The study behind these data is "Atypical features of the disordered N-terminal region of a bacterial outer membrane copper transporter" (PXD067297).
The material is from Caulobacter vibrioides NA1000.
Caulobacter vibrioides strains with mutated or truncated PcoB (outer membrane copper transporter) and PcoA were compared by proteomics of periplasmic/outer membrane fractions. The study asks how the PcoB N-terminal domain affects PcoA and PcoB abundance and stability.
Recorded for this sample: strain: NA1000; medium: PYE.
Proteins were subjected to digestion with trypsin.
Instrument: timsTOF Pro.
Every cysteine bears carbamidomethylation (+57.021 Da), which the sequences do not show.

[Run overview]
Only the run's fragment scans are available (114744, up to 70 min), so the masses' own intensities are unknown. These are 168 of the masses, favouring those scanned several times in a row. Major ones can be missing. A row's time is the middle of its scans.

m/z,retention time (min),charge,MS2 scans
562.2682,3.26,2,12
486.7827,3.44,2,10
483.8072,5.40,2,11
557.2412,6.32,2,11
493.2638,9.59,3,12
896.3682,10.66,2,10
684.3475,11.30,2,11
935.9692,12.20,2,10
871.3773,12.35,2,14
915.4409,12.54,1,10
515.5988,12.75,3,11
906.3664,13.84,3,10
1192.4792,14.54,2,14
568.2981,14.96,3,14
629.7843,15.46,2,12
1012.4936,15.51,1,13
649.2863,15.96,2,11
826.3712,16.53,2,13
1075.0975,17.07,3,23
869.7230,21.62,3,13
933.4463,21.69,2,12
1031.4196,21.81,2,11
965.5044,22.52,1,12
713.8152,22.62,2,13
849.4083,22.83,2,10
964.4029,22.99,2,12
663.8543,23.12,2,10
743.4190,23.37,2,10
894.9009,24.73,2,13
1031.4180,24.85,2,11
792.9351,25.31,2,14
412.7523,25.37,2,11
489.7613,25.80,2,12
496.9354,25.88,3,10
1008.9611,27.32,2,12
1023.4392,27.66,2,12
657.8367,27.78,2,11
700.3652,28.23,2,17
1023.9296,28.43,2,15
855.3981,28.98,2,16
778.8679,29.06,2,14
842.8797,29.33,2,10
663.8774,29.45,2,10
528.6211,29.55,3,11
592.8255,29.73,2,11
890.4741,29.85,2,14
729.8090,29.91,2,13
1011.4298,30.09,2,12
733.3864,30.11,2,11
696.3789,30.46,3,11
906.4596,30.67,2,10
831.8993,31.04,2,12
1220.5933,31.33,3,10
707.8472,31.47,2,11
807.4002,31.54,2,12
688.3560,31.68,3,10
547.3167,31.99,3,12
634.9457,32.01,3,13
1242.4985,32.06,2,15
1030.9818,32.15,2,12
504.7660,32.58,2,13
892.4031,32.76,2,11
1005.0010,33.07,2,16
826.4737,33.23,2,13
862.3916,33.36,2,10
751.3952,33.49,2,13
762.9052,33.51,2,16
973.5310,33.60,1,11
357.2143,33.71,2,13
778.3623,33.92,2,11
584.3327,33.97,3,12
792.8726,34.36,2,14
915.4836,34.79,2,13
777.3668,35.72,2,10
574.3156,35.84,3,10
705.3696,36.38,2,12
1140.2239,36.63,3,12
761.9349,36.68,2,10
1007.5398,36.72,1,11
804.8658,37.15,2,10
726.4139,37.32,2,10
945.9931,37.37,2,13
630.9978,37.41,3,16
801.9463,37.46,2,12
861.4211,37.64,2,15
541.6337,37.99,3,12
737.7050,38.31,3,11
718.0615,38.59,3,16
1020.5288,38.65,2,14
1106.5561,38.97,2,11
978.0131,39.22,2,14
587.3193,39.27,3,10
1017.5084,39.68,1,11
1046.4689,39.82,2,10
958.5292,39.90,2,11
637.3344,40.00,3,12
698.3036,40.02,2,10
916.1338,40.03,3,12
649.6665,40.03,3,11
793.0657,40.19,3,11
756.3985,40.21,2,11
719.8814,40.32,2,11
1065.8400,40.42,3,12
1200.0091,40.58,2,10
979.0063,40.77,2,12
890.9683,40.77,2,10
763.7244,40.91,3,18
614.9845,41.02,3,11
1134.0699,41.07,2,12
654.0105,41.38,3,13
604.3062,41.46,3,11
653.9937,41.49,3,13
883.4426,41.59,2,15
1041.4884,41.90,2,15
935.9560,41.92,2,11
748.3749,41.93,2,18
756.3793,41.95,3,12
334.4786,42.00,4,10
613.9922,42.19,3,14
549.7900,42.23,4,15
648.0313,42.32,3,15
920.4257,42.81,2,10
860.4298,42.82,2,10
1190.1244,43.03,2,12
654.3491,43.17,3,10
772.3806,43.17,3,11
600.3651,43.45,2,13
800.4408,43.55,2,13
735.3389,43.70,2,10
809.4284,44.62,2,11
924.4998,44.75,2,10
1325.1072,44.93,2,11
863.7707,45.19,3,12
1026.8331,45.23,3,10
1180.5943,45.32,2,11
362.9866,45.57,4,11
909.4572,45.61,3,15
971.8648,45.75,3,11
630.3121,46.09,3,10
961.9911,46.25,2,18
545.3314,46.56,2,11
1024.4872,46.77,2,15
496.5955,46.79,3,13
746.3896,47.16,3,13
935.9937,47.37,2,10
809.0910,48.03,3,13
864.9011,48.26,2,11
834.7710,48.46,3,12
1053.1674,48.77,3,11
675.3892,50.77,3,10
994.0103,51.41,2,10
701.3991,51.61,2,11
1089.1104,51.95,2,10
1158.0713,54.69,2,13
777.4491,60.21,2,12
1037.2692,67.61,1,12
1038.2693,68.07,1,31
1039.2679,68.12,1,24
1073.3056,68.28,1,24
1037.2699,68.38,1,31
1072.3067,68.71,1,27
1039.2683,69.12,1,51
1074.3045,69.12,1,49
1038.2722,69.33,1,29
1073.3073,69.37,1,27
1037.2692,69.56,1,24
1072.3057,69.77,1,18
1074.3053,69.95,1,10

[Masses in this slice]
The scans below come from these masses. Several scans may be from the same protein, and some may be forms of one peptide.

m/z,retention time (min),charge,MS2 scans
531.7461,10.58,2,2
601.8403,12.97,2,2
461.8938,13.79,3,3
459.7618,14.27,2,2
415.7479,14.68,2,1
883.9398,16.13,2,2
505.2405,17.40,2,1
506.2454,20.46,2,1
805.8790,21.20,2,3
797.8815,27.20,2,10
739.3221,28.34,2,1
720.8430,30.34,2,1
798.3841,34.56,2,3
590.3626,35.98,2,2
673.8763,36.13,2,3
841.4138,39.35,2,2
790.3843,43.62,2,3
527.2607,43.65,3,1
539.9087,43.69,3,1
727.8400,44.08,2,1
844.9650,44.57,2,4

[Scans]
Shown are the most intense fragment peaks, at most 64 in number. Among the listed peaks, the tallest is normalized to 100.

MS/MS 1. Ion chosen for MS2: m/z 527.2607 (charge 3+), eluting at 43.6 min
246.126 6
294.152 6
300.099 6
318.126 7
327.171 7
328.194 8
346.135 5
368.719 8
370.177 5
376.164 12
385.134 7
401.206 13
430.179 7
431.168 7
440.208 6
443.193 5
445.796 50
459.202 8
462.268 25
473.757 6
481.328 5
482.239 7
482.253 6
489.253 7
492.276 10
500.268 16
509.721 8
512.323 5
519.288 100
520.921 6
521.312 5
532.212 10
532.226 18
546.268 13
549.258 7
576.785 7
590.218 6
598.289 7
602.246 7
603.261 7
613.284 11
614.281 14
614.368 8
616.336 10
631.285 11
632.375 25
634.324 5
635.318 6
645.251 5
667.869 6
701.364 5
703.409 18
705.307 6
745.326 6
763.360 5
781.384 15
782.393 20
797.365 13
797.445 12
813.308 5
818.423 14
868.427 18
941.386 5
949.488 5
Fragment ions: 462.268: y4 | 519.288: y5 | 632.375: y6 | 703.409: y7 | 818.423: y8 | 949.488: y9 | 318.126: b3 | 532.226: b5 | 631.285: b6 | 614.368: y6-H2O | 401.206: y8-NH3^2 | 613.284: b6-H2O
Best match: TESVDVMDALGSSIR
Chance of being right: 99%
Lower-ranked matches: none close
From: NADH-quinone oxidoreductase (nuoG, A0A0H3C8S6)

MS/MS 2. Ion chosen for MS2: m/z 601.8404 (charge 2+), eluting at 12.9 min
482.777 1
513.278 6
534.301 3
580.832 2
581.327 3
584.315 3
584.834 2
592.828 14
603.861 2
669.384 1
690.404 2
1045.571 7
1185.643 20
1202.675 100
Fragment ions: 534.301: y4 | 690.404: y5 | 513.278: b4 | 669.384: b5 | 592.828: parent-H2O^2 | 1202.675: parent
Best match: QRLDRPYVR
Chance of being right: 90%
Lower-ranked matches: none close
From: NADH-quinone oxidoreductase (nuoG, A0A0H3C8S6)

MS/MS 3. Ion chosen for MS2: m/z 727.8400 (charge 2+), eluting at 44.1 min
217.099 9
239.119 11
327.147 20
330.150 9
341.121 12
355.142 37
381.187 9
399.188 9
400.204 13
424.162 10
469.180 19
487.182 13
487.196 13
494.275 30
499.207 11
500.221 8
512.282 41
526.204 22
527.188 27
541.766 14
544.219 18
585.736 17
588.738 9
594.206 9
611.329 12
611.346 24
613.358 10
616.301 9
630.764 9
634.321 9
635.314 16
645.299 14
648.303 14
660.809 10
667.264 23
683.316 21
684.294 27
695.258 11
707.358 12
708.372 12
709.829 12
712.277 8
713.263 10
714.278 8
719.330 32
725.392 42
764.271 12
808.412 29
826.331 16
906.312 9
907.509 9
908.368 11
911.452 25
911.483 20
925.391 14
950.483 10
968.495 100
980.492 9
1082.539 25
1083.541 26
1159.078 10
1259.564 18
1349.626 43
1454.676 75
Fragment ions: 512.282: y5 | 611.346: y6 | 725.392: y7 | 911.483: y8 | 968.495: y9 | 1082.539: y10 | 541.766: y10^2 | 487.196: b4 | 544.219: b5 | 683.316: b12^2 | 381.187: y4-H2O | 494.275: y5-H2O | 708.372: y7-NH3 | 950.483: y9-H2O | 355.142: b3-H2O | 469.180: b4-H2O | 526.204: b5-H2O | 527.188: b5-NH3 | 712.277: b6-H2O | 713.263: b6-NH3 | 826.331: b7-H2O | 925.391: b8-H2O | 719.330: parent-NH3^2 | 1454.676: parent | 1083.541: y10 isotope
Best match: EGWNGWNVLHTAA
Chance of being right: 99%
Lower-ranked matches: none close
From: NADH-quinone oxidoreductase (nuoG, A0A0H3C8S6)

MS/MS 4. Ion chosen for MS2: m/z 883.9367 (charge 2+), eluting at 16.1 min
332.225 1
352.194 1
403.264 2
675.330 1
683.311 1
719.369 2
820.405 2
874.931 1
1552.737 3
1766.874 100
Fragment ions: 332.225: y3 | 403.264: y4 | 719.369: b7 | 874.931: parent-H2O^2 | 1766.874: parent
Best match: KSTPYAAQMAAEDAGKK
Chance of being right: 60%
Lower-ranked matches: none close
From: Small ribosomal subunit protein uS11 (rpsK, B8H4F7), if the peptide is right

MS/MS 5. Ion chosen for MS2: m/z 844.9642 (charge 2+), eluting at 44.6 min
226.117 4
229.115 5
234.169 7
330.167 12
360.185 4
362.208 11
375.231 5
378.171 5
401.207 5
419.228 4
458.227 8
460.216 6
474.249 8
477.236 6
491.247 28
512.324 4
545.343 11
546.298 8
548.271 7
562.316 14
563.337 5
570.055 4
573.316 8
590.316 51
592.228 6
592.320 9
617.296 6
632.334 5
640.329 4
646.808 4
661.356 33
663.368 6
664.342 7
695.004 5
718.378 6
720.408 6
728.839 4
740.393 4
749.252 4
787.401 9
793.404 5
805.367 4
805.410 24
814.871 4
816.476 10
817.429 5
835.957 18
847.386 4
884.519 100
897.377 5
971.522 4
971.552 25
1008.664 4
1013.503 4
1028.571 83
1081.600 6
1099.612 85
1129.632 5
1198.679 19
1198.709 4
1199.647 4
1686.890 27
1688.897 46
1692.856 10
Fragment ions: 375.231: y3 | 545.343: y5 | 884.519: y8 | 971.552: y9 | 1028.571: y10 | 1099.612: y11 | 1198.679: y12 | 362.208: b3 | 491.247: b4 | 590.316: b5 | 661.356: b6 | 718.378: b7 | 805.410: b8 | 1081.600: y11-H2O | 787.401: b8-H2O | 1013.503: b10-H2O | 835.957: parent-H2O^2 | 330.167: internal TEV
Best match: FITEVAGSPEIGLISR
Chance of being right: 99%
Lower-ranked matches: none close
From: NADH-quinone oxidoreductase (nuoG, A0A0H3C8S6)

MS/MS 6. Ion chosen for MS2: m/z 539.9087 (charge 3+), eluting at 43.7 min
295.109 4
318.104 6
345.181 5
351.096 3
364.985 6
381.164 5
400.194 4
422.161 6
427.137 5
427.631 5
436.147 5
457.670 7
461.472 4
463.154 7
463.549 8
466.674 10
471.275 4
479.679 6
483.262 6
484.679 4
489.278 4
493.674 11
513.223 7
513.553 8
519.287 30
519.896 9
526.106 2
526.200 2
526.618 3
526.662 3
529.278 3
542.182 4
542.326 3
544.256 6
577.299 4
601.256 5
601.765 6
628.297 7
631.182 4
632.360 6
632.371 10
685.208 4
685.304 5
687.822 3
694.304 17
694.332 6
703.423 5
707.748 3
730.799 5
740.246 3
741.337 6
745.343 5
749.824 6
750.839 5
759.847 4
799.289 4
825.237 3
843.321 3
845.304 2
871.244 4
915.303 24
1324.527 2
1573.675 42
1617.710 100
Fragment ions: 519.287: y5 | 632.371: y6 | 703.423: y7 | 601.256: y11^2 | 694.304: y13^2 | 915.303: b8 | 685.304: y13-H2O^2 | 749.824: y14-H2O^2 | 1617.710: parent
Best match: TESVDVMDALGSSIR with a calcium ion in place of two protons (+37.947 Da) (unlocalised)
Chance of being right: 40%
Lower-ranked matches: none close
From: NADH-quinone oxidoreductase (nuoG, A0A0H3C8S6), if the peptide is right

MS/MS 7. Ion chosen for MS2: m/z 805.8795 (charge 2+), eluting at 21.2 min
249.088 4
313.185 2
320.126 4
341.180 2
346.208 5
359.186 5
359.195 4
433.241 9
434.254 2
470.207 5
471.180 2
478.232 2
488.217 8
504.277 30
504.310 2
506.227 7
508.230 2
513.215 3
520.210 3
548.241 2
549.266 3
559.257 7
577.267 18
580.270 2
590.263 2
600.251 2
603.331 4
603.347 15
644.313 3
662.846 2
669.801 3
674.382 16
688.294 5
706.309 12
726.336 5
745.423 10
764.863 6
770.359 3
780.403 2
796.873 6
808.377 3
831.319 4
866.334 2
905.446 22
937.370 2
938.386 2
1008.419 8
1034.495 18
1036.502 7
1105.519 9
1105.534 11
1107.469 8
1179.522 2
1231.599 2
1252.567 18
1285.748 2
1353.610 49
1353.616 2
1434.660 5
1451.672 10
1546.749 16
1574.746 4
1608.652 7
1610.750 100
Fragment ions: 346.208: y4 | 433.241: y5 | 504.277: y6 | 603.347: y7 | 674.382: y8 | 745.423: y9 | 905.446: y10 | 1034.495: y11 | 1105.534: y12 | 1252.567: y13 | 1353.616: y14 | 770.359: y16^2 | 359.195: b4 | 506.227: b5 | 577.267: b6 | 706.309: b7 | 866.334: b8 | 937.370: b9 | 1008.419: b10 | 1107.469: b11 | 1434.660: y15-H2O | 341.180: b4-H2O | 488.217: b5-H2O | 559.257: b6-H2O | 688.294: b7-H2O | 478.232: a5 | 796.873: parent-H2O^2 | 1610.750: parent | 313.185: internal AAVA | 320.126: internal TM(ox)A
Best match: ASVTM(ox)AECAAVASGAAK
Chance of being right: 99%
Lower-ranked matches: none close
From: NADH-quinone oxidoreductase (nuoG, A0A0H3C8S6)

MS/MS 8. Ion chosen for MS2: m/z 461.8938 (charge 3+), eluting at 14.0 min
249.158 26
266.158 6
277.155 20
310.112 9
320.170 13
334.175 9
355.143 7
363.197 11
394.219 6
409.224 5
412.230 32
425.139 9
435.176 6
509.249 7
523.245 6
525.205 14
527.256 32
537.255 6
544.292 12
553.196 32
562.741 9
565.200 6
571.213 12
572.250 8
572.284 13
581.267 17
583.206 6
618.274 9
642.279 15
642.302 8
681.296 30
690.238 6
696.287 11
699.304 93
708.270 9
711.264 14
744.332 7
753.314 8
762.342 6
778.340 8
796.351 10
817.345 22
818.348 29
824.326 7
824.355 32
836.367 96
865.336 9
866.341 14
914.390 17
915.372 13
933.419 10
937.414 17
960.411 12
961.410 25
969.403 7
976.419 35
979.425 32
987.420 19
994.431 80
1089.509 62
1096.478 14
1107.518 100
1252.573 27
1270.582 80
Fragment ions: 412.230: y4 | 527.256: y5 | 642.279: y6 | 699.304: y7 | 836.367: y8 | 937.414: y9 | 994.431: y10 | 1107.518: y11 | 1270.582: y12 | 277.155: b2 | 394.219: y4-H2O | 681.296: y7-H2O | 818.348: y8-H2O | 976.419: y10-H2O | 1089.509: y11-H2O | 1252.573: y12-H2O | 249.158: a2 | 310.112: internal HGD | 334.175: internal YLG | 425.139: internal HGDN(deam)
Best match: IYLGTHGDN(deam)GAHK
Chance of being right: 99%
Lower-ranked matches: none close
From: NADH-quinone oxidoreductase (nuoG, A0A0H3C8S6)

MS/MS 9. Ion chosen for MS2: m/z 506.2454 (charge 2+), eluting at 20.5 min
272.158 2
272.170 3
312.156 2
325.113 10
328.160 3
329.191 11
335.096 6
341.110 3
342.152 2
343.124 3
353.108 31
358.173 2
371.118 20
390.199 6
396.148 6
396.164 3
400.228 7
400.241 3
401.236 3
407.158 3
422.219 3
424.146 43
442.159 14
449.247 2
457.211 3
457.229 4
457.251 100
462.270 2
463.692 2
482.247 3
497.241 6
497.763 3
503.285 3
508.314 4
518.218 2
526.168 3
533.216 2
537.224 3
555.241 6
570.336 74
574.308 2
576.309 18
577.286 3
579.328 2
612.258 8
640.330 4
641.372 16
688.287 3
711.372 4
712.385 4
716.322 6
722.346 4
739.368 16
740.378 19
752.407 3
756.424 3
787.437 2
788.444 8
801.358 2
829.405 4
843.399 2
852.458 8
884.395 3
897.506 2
Fragment ions: 272.170: y2 | 329.191: y3 | 400.228: y4 | 457.251: y5 | 570.336: y6 | 641.372: y7 | 371.118: b4 | 442.159: b5 | 555.241: b6 | 612.258: b7 | 711.372: y8-NH3 | 353.108: b4-H2O | 424.146: b5-H2O | 537.224: b6-H2O | 343.124: a4 | 497.241: parent-H2O^2 | 272.158: internal SAL
Best match: (pyro)-QDGSALGAGPR
Chance of being right: 99%
Lower-ranked matches: none close
From: NADH-quinone oxidoreductase (nuoG, A0A0H3C8S6)

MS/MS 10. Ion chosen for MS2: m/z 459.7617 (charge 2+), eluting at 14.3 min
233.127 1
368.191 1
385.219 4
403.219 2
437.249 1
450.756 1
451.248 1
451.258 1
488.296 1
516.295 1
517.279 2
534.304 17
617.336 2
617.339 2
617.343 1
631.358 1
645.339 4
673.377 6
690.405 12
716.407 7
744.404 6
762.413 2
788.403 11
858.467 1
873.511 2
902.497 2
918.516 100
Relative to scan 2, the neutral mass is about 284.16 Da lighter. Recurring here: scan 2's y4 and y5. Shifted by that mass: scan 2's b5 to 385.219 (b3 here).
Fragment ions: 437.249: y3 | 534.304: y4 | 690.405: y5 | 403.219: y6^2 | 385.219: b3 | 645.339: b5 | 744.404: b6 | 516.295: y4-H2O | 517.279: y4-NH3 | 673.377: y5-NH3 | 788.403: y6-NH3 | 368.191: b3-NH3 | 233.127: b4-NH3^2 | 617.339: a5 | 716.407: a6 | 450.756: parent-H2O^2 | 451.248: parent-NH3^2 | 918.516: parent
Best match: LDRPYVR
Chance of being right: 99%
Lower-ranked matches: none close
From: NADH-quinone oxidoreductase (nuoG, A0A0H3C8S6)

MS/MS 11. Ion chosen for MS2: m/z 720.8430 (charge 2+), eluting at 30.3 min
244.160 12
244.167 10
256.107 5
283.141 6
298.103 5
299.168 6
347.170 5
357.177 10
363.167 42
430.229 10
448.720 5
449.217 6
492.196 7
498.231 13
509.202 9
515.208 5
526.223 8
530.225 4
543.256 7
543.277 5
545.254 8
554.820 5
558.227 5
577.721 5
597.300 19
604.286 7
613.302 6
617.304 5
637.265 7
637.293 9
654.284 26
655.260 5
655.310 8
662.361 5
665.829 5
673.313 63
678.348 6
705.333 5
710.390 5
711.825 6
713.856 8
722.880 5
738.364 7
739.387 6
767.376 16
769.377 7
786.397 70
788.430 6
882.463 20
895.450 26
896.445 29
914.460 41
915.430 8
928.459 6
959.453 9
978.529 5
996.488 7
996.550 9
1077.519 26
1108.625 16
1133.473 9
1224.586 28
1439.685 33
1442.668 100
Fragment ions: no ion series assigned
Best match: no peptide assigned
Some peaks fit a peptide that may have been co-isolated: TNFYQLGADGEPK, charge 2, m/z 720.34; its peaks: 244.167: y2 | 363.167: b3 | 430.229: y4 | 545.254: y5 | 654.284: b5 | 673.313: y7 | 767.376: b6 | 786.397: y8 | 914.460: y9 | 1077.519: y10 | 1224.586: y11

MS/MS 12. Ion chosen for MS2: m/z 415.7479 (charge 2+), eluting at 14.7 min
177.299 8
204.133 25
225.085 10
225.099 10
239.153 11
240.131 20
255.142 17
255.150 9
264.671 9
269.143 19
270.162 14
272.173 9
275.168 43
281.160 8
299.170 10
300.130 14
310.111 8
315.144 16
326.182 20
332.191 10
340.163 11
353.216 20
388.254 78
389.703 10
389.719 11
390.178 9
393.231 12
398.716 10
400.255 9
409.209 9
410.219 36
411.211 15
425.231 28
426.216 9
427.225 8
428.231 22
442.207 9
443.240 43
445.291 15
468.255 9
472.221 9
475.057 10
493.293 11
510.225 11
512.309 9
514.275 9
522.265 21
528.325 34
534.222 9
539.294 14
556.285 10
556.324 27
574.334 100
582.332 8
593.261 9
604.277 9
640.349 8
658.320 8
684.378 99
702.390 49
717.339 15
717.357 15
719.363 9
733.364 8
Fragment ions: 204.133: y2 | 275.168: y3 | 388.254: y4 | 574.334: y5 | 702.390: y6 | 443.240: b3 | 556.324: b4 | 684.378: b6 | 239.153: b2-H2O | 240.131: b2-NH3 | 425.231: b3-H2O | 426.216: b3-NH3 | 539.294: b4-NH3 | 528.325: a4 | 315.144: internal QW
Best match: KQWLAGK
Chance of being right: 50%
Lower-ranked matches: KQWIAGK (prob. 50%)
From: NADH-quinone oxidoreductase (nuoG, A0A0H3C8S6)

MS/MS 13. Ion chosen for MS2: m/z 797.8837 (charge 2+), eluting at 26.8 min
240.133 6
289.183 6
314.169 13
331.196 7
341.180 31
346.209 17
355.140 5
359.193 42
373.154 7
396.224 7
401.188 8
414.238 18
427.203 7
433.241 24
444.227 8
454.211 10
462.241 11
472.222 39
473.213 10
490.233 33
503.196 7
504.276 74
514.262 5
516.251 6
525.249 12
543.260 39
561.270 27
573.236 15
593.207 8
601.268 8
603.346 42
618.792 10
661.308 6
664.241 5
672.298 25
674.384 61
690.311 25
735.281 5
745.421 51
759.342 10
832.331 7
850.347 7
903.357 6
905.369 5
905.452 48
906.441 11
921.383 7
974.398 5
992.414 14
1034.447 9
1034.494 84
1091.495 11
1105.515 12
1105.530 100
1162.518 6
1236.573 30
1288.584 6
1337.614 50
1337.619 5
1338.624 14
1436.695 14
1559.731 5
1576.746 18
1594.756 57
Compared with scan 7, the neutral mass is about 15.99 Da lighter. Shared peaks include scan 7's y5, y6, y7, y8, y9, y10, y11 and y12. Moved by the same mass: scan 7's b5 to 490.233, b6 to 561.270, b7 to 690.311, b8 to 850.347, b9 to 921.383.
Fragment ions: 289.183: y3 | 346.209: y4 | 433.241: y5 | 504.276: y6 | 603.346: y7 | 674.384: y8 | 745.421: y9 | 905.452: y10 | 1034.494: y11 | 1105.530: y12 | 1236.573: y13 | 618.792: y13^2 | 1337.619: y14 | 1436.695: y15 | 359.193: b4 | 490.233: b5 | 561.270: b6 | 690.311: b7 | 850.347: b8 | 921.383: b9 | 992.414: b10 | 1091.495: b11 | 1162.518: b12 | 444.227: y10-H2O^2 | 240.133: b3-H2O | 341.180: b4-H2O | 472.222: b5-H2O | 543.260: b6-H2O | 672.298: b7-H2O | 832.331: b8-H2O | 974.398: b10-H2O | 331.196: a4 | 462.241: a5 | 1594.756: parent
Best match: ASVTMAECAAVASGAAK
Chance of being right: 99%
Lower-ranked matches: none close
From: NADH-quinone oxidoreductase (nuoG, A0A0H3C8S6)

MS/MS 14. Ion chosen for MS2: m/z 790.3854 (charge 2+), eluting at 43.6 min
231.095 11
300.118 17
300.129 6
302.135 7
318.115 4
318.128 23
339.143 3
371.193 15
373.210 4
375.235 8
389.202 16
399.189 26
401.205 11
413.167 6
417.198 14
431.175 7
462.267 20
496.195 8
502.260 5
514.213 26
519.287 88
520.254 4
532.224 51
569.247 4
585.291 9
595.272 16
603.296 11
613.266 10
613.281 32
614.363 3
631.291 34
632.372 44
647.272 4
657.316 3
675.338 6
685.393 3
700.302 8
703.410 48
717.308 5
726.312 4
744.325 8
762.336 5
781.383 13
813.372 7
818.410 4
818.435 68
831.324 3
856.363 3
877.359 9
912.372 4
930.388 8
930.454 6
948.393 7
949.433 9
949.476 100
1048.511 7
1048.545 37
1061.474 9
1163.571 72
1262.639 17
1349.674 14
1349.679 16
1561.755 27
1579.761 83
Same neutral mass as scan 1, in a different charge state and at about the same time. Shared peaks include scan 1's b5, b6, y4, y5, y6, y7, y8 and y9.
Fragment ions: 375.235: y3 | 462.267: y4 | 519.287: y5 | 632.372: y6 | 703.410: y7 | 818.435: y8 | 949.476: y9 | 1048.545: y10 | 1163.571: y11 | 1262.639: y12 | 1349.674: y13 | 675.338: y13^2 | 231.095: b2 | 318.128: b3 | 417.198: b4 | 532.224: b5 | 631.291: b6 | 762.336: b7 | 877.359: b8 | 948.393: b9 | 1061.474: b10 | 502.260: y5-NH3 | 614.363: y6-H2O | 685.393: y7-H2O | 401.205: y8-NH3^2 | 300.118: b3-H2O | 399.189: b4-H2O | 514.213: b5-H2O | 613.281: b6-H2O | 744.325: b7-H2O | 930.388: b9-H2O | 389.202: a4 | 603.296: a6 | 781.383: parent-H2O^2 | 1579.761: parent | 302.135: internal SVD | 431.175: internal ESVD
Best match: TESVDVMDALGSSIR
Chance of being right: 99%
Lower-ranked matches: none close
From: NADH-quinone oxidoreductase (nuoG, A0A0H3C8S6)

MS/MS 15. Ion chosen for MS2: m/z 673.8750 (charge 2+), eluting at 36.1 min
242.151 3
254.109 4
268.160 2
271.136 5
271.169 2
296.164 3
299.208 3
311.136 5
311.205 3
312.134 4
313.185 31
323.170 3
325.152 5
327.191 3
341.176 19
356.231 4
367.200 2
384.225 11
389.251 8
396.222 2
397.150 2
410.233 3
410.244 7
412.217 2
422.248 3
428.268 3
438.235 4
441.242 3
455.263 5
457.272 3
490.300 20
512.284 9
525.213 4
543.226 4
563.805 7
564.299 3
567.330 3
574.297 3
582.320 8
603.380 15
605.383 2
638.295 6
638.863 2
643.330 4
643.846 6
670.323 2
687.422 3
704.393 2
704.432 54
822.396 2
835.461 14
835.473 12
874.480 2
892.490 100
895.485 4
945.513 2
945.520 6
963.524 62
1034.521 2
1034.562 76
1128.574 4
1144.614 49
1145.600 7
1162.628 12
Fragment ions: 389.251: y3 | 490.300: y4 | 603.380: y5 | 704.432: y6 | 835.473: y7 | 892.490: y8 | 963.524: y9 | 1034.562: y10 | 1162.628: y11 | 313.185: b3 | 384.225: b4 | 455.263: b5 | 512.284: b6 | 643.330: b7 | 874.480: y8-H2O | 945.520: y9-H2O | 1144.614: y11-H2O | 1145.600: y11-NH3 | 296.164: b3-NH3 | 367.200: b4-NH3 | 438.235: b5-NH3 | 356.231: a4 | 242.151: internal LQ
Best match: ALQAAGMTITTIR
Chance of being right: 99%
Lower-ranked matches: none close
From: Small ribosomal subunit protein uS11 (rpsK, B8H4F7)

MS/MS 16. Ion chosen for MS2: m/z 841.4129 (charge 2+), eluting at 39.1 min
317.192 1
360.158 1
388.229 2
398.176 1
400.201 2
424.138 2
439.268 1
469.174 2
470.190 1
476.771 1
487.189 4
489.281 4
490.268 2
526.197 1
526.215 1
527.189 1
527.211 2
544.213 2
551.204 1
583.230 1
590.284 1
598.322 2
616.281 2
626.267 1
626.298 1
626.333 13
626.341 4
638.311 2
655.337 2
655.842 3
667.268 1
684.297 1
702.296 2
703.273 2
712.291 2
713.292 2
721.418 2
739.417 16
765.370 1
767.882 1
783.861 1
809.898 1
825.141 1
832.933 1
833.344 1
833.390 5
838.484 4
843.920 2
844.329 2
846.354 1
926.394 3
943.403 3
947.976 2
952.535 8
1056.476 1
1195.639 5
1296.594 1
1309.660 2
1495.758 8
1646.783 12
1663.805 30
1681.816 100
Relative to scan 3, the neutral mass is about 227.15 Da heavier. Recurring here: that scan's b4 and b5. Moved by the same mass: scan 3's y5 to 739.417 (y7 here), y6 to 838.484 (y8 here), y7 to 952.535 (y9 here), y9 to 1195.639 (y11 here), y10 to 1309.660 (y12 here).
Fragment ions: 317.192: y3 | 388.229: y4 | 489.281: y5 | 626.333: y6 | 739.417: y7 | 838.484: y8 | 952.535: y9 | 476.771: y9^2 | 1195.639: y11 | 598.322: y11^2 | 1309.660: y12 | 655.337: y12^2 | 1495.758: y13 | 487.189: b4 | 544.213: b5 | 844.329: b7 | 943.403: b8 | 1056.476: b9 | 721.418: y7-H2O | 767.882: y14-H2O^2 | 469.174: b4-H2O | 526.197: b5-H2O | 527.189: b5-NH3 | 712.291: b6-H2O | 926.394: b8-NH3 | 1681.816: parent
Best match: EGWNGWNVLHTAAAR
Chance of being right: 99%
Lower-ranked matches: none close
From: NADH-quinone oxidoreductase (nuoG, A0A0H3C8S6)

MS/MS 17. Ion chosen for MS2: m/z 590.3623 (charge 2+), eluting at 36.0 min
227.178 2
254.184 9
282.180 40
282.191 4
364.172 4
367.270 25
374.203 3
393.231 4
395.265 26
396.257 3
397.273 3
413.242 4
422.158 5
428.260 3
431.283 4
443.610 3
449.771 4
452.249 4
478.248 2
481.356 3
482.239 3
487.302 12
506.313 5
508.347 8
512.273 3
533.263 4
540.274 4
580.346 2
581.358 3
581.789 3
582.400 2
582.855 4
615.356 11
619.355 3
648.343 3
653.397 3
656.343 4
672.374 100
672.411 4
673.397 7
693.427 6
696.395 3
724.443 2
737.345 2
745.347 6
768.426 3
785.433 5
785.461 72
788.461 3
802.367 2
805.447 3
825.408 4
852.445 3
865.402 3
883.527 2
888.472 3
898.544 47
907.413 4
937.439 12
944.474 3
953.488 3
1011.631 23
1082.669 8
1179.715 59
Fragment ions: 487.302: y5 | 615.356: y6 | 672.374: y7 | 785.461: y8 | 393.231: y8^2 | 898.544: y9 | 449.771: y9^2 | 1011.631: y10 | 506.313: y10^2 | 1082.669: y11 | 282.180: b3 | 395.265: b4 | 508.347: b5 | 693.427: b7 | 768.426: y8-NH3 | 254.184: a3 | 367.270: a4 | 581.358: parent-H2O^2 | 1179.715: parent
Best match: PAIIIGQGALAR
Chance of being right: 99%
Lower-ranked matches: none close
From: NADH-quinone oxidoreductase (nuoG, A0A0H3C8S6)

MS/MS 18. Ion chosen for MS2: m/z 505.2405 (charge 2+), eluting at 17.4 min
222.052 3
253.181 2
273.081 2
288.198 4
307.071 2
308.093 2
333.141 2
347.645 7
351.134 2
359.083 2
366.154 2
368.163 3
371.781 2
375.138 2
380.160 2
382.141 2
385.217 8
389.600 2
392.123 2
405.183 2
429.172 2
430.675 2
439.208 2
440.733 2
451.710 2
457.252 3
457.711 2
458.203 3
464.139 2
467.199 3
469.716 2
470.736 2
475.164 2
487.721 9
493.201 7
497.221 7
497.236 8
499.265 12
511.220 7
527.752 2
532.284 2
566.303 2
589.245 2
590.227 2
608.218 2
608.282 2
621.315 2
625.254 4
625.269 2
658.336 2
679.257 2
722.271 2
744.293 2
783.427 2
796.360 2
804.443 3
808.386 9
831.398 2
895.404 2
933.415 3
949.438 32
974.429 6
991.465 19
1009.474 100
Fragment ions: no ion series assigned
Best match: no confident match

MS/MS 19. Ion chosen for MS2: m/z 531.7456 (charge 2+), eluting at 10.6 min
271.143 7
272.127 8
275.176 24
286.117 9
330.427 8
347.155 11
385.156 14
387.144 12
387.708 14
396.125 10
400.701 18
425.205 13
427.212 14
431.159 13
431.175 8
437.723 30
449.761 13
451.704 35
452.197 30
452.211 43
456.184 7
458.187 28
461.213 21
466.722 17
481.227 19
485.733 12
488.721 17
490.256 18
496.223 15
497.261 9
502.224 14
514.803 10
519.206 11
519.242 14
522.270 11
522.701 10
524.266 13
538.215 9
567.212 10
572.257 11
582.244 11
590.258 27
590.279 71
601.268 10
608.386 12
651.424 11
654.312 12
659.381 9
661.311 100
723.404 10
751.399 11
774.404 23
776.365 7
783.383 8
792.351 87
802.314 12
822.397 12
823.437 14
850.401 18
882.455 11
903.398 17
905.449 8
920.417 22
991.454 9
Fragment ions: 275.176: y3 | 519.242: y5 | 590.279: y6 | 661.311: y7 | 792.351: y8 | 920.417: y9 | 991.454: y10 | 496.223: y10^2 | 271.143: b3 | 502.224: y5-NH3 | 572.257: y6-H2O | 903.398: y9-NH3 | 451.704: y9-H2O^2 | 452.197: y9-NH3^2 | 385.156: b4-NH3 | 456.184: b5-NH3 | 272.127: internal AAE
Best match: AAQMAAEDAGK
Chance of being right: 99%
Lower-ranked matches: none close
From: Small ribosomal subunit protein uS11 (rpsK, B8H4F7)

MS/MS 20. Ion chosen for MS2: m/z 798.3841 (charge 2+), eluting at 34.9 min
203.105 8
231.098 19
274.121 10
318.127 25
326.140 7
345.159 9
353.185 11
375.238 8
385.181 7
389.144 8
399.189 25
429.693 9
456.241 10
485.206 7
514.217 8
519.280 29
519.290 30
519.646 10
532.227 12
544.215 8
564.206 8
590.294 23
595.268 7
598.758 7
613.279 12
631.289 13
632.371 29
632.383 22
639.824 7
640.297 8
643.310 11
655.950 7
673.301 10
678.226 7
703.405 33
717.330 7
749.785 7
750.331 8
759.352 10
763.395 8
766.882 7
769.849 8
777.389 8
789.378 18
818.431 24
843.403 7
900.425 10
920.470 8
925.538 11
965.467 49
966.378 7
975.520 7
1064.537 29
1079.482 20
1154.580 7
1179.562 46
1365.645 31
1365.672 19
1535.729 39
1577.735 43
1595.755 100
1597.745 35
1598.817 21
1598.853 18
Relative to scan 1, the neutral mass is about 15.99 Da heavier. Shared peaks include that scan's b3, b5, b6, y5, y6, y7 and y8. Shifted by that mass: scan 1's y9 to 965.467.
Fragment ions: 375.238: y3 | 519.290: y5 | 632.371: y6 | 703.405: y7 | 818.431: y8 | 965.467: y9 | 1064.537: y10 | 1179.562: y11 | 590.294: y11^2 | 639.824: y12^2 | 1365.672: y13 | 231.098: b2 | 318.127: b3 | 532.227: b5 | 631.289: b6 | 399.189: b4-H2O | 514.217: b5-H2O | 613.279: b6-H2O | 203.105: a2 | 789.378: parent-H2O^2 | 1595.755: parent
Best match: TESVDVM(ox)DALGSSIR
Chance of being right: 99%
Lower-ranked matches: none close
From: NADH-quinone oxidoreductase (nuoG, A0A0H3C8S6)

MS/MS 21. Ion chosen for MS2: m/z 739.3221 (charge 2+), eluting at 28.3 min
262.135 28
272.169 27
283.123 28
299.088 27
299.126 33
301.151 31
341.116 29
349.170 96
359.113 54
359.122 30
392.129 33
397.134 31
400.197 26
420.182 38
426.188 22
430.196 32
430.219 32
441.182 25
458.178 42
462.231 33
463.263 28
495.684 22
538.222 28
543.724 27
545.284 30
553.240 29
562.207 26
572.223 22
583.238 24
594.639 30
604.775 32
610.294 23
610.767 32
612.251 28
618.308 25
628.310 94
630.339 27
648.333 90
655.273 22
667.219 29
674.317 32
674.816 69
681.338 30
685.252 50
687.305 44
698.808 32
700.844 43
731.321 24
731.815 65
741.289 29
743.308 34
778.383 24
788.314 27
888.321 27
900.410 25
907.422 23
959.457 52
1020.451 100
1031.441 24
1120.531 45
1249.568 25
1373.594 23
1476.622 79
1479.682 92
Fragment ions: 262.135: y2 | 349.170: y3 | 648.333: y5 | 1020.451: y8 | 359.122: b3 | 458.178: b4 | 572.223: b5 | 341.116: b3-H2O
Best match: NDEVNEEWISDK
Chance of being right: 99%
Lower-ranked matches: none close
From: NADH-quinone oxidoreductase (nuoG, A0A0H3C8S6)

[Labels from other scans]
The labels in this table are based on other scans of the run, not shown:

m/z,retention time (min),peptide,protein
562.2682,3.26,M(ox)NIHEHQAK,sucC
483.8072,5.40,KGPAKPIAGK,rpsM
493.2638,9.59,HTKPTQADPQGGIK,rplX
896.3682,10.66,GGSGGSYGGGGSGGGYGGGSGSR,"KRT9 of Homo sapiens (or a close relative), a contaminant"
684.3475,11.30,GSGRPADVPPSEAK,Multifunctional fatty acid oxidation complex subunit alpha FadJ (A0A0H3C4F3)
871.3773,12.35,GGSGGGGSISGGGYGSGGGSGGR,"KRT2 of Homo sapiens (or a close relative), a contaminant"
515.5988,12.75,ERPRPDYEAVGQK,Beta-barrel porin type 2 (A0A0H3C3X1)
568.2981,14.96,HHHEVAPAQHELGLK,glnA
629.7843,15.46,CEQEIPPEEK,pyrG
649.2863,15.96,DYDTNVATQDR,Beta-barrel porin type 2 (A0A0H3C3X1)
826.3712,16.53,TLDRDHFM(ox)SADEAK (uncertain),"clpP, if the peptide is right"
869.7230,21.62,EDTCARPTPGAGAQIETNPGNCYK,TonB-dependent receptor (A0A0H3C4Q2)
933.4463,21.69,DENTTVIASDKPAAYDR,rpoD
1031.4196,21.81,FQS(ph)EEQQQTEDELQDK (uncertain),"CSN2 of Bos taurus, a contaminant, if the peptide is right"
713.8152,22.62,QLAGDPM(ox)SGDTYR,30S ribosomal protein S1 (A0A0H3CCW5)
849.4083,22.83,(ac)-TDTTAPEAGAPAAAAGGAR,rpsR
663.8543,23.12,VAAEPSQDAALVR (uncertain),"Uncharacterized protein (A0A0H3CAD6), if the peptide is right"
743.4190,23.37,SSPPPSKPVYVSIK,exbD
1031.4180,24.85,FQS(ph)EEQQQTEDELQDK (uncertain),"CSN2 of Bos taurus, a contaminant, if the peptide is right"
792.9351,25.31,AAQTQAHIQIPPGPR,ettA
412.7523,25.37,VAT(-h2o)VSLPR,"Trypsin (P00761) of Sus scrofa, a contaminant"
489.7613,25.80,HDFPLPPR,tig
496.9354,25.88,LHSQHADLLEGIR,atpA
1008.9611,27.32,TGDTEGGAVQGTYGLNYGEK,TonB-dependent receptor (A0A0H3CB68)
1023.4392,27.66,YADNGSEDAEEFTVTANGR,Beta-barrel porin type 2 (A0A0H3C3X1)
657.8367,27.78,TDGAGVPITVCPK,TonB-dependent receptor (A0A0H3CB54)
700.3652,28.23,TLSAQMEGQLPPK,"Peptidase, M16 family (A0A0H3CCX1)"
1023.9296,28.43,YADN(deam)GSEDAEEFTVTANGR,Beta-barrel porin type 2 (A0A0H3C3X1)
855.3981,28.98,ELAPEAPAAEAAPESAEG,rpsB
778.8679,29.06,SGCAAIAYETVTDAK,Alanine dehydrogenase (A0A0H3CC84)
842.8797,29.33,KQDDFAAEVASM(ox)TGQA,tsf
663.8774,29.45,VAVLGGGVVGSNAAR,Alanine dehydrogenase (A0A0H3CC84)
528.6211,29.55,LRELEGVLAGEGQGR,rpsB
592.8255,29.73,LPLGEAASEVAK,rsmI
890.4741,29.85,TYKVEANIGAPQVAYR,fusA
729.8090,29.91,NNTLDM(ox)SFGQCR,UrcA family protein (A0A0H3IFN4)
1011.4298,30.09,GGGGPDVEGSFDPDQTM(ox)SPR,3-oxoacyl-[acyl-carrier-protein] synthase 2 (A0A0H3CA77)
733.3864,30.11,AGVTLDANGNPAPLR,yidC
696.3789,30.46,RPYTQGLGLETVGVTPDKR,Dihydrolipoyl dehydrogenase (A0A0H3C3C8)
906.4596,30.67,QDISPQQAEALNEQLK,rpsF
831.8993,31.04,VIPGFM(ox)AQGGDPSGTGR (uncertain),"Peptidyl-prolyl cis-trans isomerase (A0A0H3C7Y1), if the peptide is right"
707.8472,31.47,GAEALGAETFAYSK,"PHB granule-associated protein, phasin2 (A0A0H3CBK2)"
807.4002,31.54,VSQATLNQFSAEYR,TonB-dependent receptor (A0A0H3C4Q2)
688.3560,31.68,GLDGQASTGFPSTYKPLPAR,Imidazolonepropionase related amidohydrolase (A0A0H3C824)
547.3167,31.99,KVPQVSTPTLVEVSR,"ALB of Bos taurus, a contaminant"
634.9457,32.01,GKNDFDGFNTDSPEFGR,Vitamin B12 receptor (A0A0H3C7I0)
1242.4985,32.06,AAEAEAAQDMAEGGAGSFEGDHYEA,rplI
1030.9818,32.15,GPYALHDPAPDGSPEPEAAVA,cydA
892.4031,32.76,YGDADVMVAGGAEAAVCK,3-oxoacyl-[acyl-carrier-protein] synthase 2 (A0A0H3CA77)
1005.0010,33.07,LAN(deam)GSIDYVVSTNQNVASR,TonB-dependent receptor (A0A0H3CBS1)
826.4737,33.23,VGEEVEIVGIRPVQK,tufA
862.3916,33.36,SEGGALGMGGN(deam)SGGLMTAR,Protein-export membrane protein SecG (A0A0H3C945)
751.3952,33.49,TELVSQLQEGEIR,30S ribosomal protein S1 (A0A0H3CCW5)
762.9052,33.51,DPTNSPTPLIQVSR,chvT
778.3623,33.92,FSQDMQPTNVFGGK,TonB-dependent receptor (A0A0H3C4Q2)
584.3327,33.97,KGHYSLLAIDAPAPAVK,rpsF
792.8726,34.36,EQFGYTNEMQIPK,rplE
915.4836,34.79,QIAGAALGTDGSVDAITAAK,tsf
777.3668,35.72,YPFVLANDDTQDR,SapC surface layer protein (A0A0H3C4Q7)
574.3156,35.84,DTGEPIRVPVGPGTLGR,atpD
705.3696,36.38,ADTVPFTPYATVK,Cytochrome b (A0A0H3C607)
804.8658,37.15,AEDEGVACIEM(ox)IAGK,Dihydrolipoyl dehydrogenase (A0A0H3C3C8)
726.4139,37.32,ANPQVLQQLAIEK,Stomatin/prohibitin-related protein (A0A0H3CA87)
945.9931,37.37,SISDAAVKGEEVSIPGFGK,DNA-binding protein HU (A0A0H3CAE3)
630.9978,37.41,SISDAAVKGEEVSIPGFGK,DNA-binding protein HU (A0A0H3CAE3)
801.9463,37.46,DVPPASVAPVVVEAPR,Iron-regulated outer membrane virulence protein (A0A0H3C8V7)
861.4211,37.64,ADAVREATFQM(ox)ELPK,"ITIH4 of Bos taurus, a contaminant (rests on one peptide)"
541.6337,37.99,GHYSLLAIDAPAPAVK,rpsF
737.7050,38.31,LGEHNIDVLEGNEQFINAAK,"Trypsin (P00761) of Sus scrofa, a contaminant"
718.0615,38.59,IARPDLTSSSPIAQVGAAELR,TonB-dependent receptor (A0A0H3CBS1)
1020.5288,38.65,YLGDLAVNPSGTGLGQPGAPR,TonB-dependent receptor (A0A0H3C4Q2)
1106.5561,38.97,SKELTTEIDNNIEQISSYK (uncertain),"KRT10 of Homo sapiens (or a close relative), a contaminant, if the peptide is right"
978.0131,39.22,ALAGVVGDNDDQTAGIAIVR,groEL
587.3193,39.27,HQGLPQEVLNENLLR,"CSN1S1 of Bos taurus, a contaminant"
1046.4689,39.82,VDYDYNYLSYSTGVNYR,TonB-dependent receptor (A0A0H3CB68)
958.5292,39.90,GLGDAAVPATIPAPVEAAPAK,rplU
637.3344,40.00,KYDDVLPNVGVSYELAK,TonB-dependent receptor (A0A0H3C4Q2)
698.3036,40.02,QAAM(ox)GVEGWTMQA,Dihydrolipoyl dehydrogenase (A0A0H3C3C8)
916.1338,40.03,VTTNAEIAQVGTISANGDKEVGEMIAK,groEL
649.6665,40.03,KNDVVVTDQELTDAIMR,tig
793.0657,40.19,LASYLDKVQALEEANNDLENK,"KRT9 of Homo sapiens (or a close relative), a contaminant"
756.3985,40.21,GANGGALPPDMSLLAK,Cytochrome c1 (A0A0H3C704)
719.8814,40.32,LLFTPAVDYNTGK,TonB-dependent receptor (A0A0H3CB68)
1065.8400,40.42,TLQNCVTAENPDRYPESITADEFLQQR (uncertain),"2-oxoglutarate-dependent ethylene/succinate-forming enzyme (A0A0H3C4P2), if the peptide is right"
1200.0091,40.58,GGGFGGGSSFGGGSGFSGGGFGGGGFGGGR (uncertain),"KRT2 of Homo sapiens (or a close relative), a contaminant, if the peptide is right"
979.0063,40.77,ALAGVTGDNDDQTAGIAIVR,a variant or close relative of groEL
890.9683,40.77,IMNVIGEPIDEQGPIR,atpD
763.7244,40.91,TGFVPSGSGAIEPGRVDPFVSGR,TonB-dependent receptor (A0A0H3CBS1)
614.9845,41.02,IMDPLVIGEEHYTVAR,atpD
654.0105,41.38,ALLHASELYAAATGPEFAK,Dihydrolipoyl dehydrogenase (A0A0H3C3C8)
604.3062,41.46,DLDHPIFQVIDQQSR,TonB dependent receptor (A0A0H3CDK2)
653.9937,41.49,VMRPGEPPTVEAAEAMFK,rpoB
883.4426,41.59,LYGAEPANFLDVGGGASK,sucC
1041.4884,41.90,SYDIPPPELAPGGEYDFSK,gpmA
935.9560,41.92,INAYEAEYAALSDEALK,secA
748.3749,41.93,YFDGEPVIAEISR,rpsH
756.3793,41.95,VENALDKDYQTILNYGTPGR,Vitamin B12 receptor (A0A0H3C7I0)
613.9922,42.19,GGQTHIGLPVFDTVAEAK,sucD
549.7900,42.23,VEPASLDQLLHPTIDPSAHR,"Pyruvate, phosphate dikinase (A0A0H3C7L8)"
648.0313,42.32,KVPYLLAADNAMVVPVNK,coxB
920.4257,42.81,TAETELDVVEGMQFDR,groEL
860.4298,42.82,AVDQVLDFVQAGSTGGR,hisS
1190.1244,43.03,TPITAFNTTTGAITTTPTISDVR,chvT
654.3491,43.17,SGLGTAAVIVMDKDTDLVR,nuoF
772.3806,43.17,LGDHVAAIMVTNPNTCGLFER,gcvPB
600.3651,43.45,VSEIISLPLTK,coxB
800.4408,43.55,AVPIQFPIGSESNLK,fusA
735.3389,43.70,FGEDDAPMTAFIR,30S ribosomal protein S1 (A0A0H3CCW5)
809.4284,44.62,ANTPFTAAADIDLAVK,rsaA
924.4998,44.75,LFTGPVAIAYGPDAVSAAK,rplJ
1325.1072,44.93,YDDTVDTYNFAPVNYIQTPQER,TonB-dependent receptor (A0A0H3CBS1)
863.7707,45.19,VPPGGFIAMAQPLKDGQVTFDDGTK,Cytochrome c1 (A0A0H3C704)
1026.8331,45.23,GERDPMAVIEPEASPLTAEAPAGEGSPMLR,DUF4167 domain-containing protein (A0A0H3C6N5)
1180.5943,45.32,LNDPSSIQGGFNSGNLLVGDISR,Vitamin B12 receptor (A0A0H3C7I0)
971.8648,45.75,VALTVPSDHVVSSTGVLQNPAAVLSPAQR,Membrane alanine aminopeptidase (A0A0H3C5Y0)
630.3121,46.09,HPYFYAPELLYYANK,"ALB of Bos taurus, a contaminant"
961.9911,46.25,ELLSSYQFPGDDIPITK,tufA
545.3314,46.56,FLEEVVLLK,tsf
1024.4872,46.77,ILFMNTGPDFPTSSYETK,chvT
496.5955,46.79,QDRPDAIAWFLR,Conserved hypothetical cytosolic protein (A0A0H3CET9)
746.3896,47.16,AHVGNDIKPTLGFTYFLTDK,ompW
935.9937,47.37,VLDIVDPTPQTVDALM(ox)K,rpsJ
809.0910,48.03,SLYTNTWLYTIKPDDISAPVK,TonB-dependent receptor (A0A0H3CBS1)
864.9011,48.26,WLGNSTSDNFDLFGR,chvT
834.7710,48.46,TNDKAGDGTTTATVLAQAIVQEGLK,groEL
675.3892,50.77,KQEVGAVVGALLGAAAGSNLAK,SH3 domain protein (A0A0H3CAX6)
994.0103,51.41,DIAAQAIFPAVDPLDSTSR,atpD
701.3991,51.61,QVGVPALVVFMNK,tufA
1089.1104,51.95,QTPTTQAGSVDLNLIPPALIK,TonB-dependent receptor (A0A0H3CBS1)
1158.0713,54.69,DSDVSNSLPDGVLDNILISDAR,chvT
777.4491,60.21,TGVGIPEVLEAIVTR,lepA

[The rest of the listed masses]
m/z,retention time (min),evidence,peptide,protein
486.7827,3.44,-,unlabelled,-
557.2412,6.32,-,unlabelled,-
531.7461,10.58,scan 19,AAQMAAEDAGK,rpsK
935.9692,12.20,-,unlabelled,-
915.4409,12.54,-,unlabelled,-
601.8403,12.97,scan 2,QRLDRPYVR,nuoG
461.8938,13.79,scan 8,IYLGTHGDN(deam)GAHK,nuoG
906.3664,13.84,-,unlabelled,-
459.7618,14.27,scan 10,LDRPYVR,nuoG
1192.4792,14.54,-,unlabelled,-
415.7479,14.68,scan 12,KQWLAGK (I or L uncertain),nuoG
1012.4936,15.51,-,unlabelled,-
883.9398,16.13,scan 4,KSTPYAAQMAAEDAGKK (uncertain),"rpsK, if the peptide is right"
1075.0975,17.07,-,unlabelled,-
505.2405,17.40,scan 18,unlabelled,-
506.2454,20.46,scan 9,(pyro)-QDGSALGAGPR,nuoG
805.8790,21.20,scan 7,ASVTM(ox)AECAAVASGAAK,nuoG
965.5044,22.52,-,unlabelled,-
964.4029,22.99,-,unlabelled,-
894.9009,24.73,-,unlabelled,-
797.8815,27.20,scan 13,ASVTMAECAAVASGAAK,nuoG
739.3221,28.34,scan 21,NDEVNEEWISDK,nuoG
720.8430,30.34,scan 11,unlabelled,-
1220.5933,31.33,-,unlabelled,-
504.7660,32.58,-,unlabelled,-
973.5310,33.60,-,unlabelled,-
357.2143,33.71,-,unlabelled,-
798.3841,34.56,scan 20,TESVDVM(ox)DALGSSIR,nuoG
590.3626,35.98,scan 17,PAIIIGQGALAR,nuoG
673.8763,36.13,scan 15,ALQAAGMTITTIR,rpsK
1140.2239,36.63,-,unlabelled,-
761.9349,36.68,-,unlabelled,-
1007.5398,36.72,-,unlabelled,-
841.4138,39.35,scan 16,EGWNGWNVLHTAAAR,nuoG
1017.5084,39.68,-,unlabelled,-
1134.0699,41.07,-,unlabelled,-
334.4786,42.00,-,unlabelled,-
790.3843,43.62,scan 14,TESVDVMDALGSSIR,nuoG
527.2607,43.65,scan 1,TESVDVMDALGSSIR,nuoG
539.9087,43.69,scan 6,"TESVDVMDALGSSIR plus a calcium ion in place of two protons (+37.947 Da), site not determined (only a guess)","nuoG, if the peptide is right"
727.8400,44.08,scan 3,EGWNGWNVLHTAA,nuoG
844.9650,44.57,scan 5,FITEVAGSPEIGLISR,nuoG
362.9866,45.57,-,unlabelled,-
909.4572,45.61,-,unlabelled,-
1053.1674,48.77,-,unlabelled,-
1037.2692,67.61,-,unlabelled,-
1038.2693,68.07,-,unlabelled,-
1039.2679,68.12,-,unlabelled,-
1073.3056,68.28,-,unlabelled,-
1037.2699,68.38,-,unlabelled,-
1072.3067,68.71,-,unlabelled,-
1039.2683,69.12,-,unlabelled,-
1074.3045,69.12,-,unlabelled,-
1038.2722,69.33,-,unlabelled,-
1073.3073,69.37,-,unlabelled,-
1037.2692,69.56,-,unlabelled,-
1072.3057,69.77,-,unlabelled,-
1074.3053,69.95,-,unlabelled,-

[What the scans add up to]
- Scans 1, 2, 3, 5, 7, 8, 9, 10, 12, 13, 14, 16, 17, 20 and 21: 12 peptides of NADH-quinone oxidoreductase (nuoG, A0A0H3C8S6). These scans cover residues 156-171, 219-233, 249-260, 271-279, 340-350, 388-394, 440-451, 473-487, 534-546 and 666-682 of its 686 residues. Scan 6 may belong here too.
- Scans 15 and 19: 2 peptides of Small ribosomal subunit protein uS11 (rpsK, B8H4F7). These scans cover residues 62-72 and 99-111 of its 129 residues. Scan 4 may belong here too.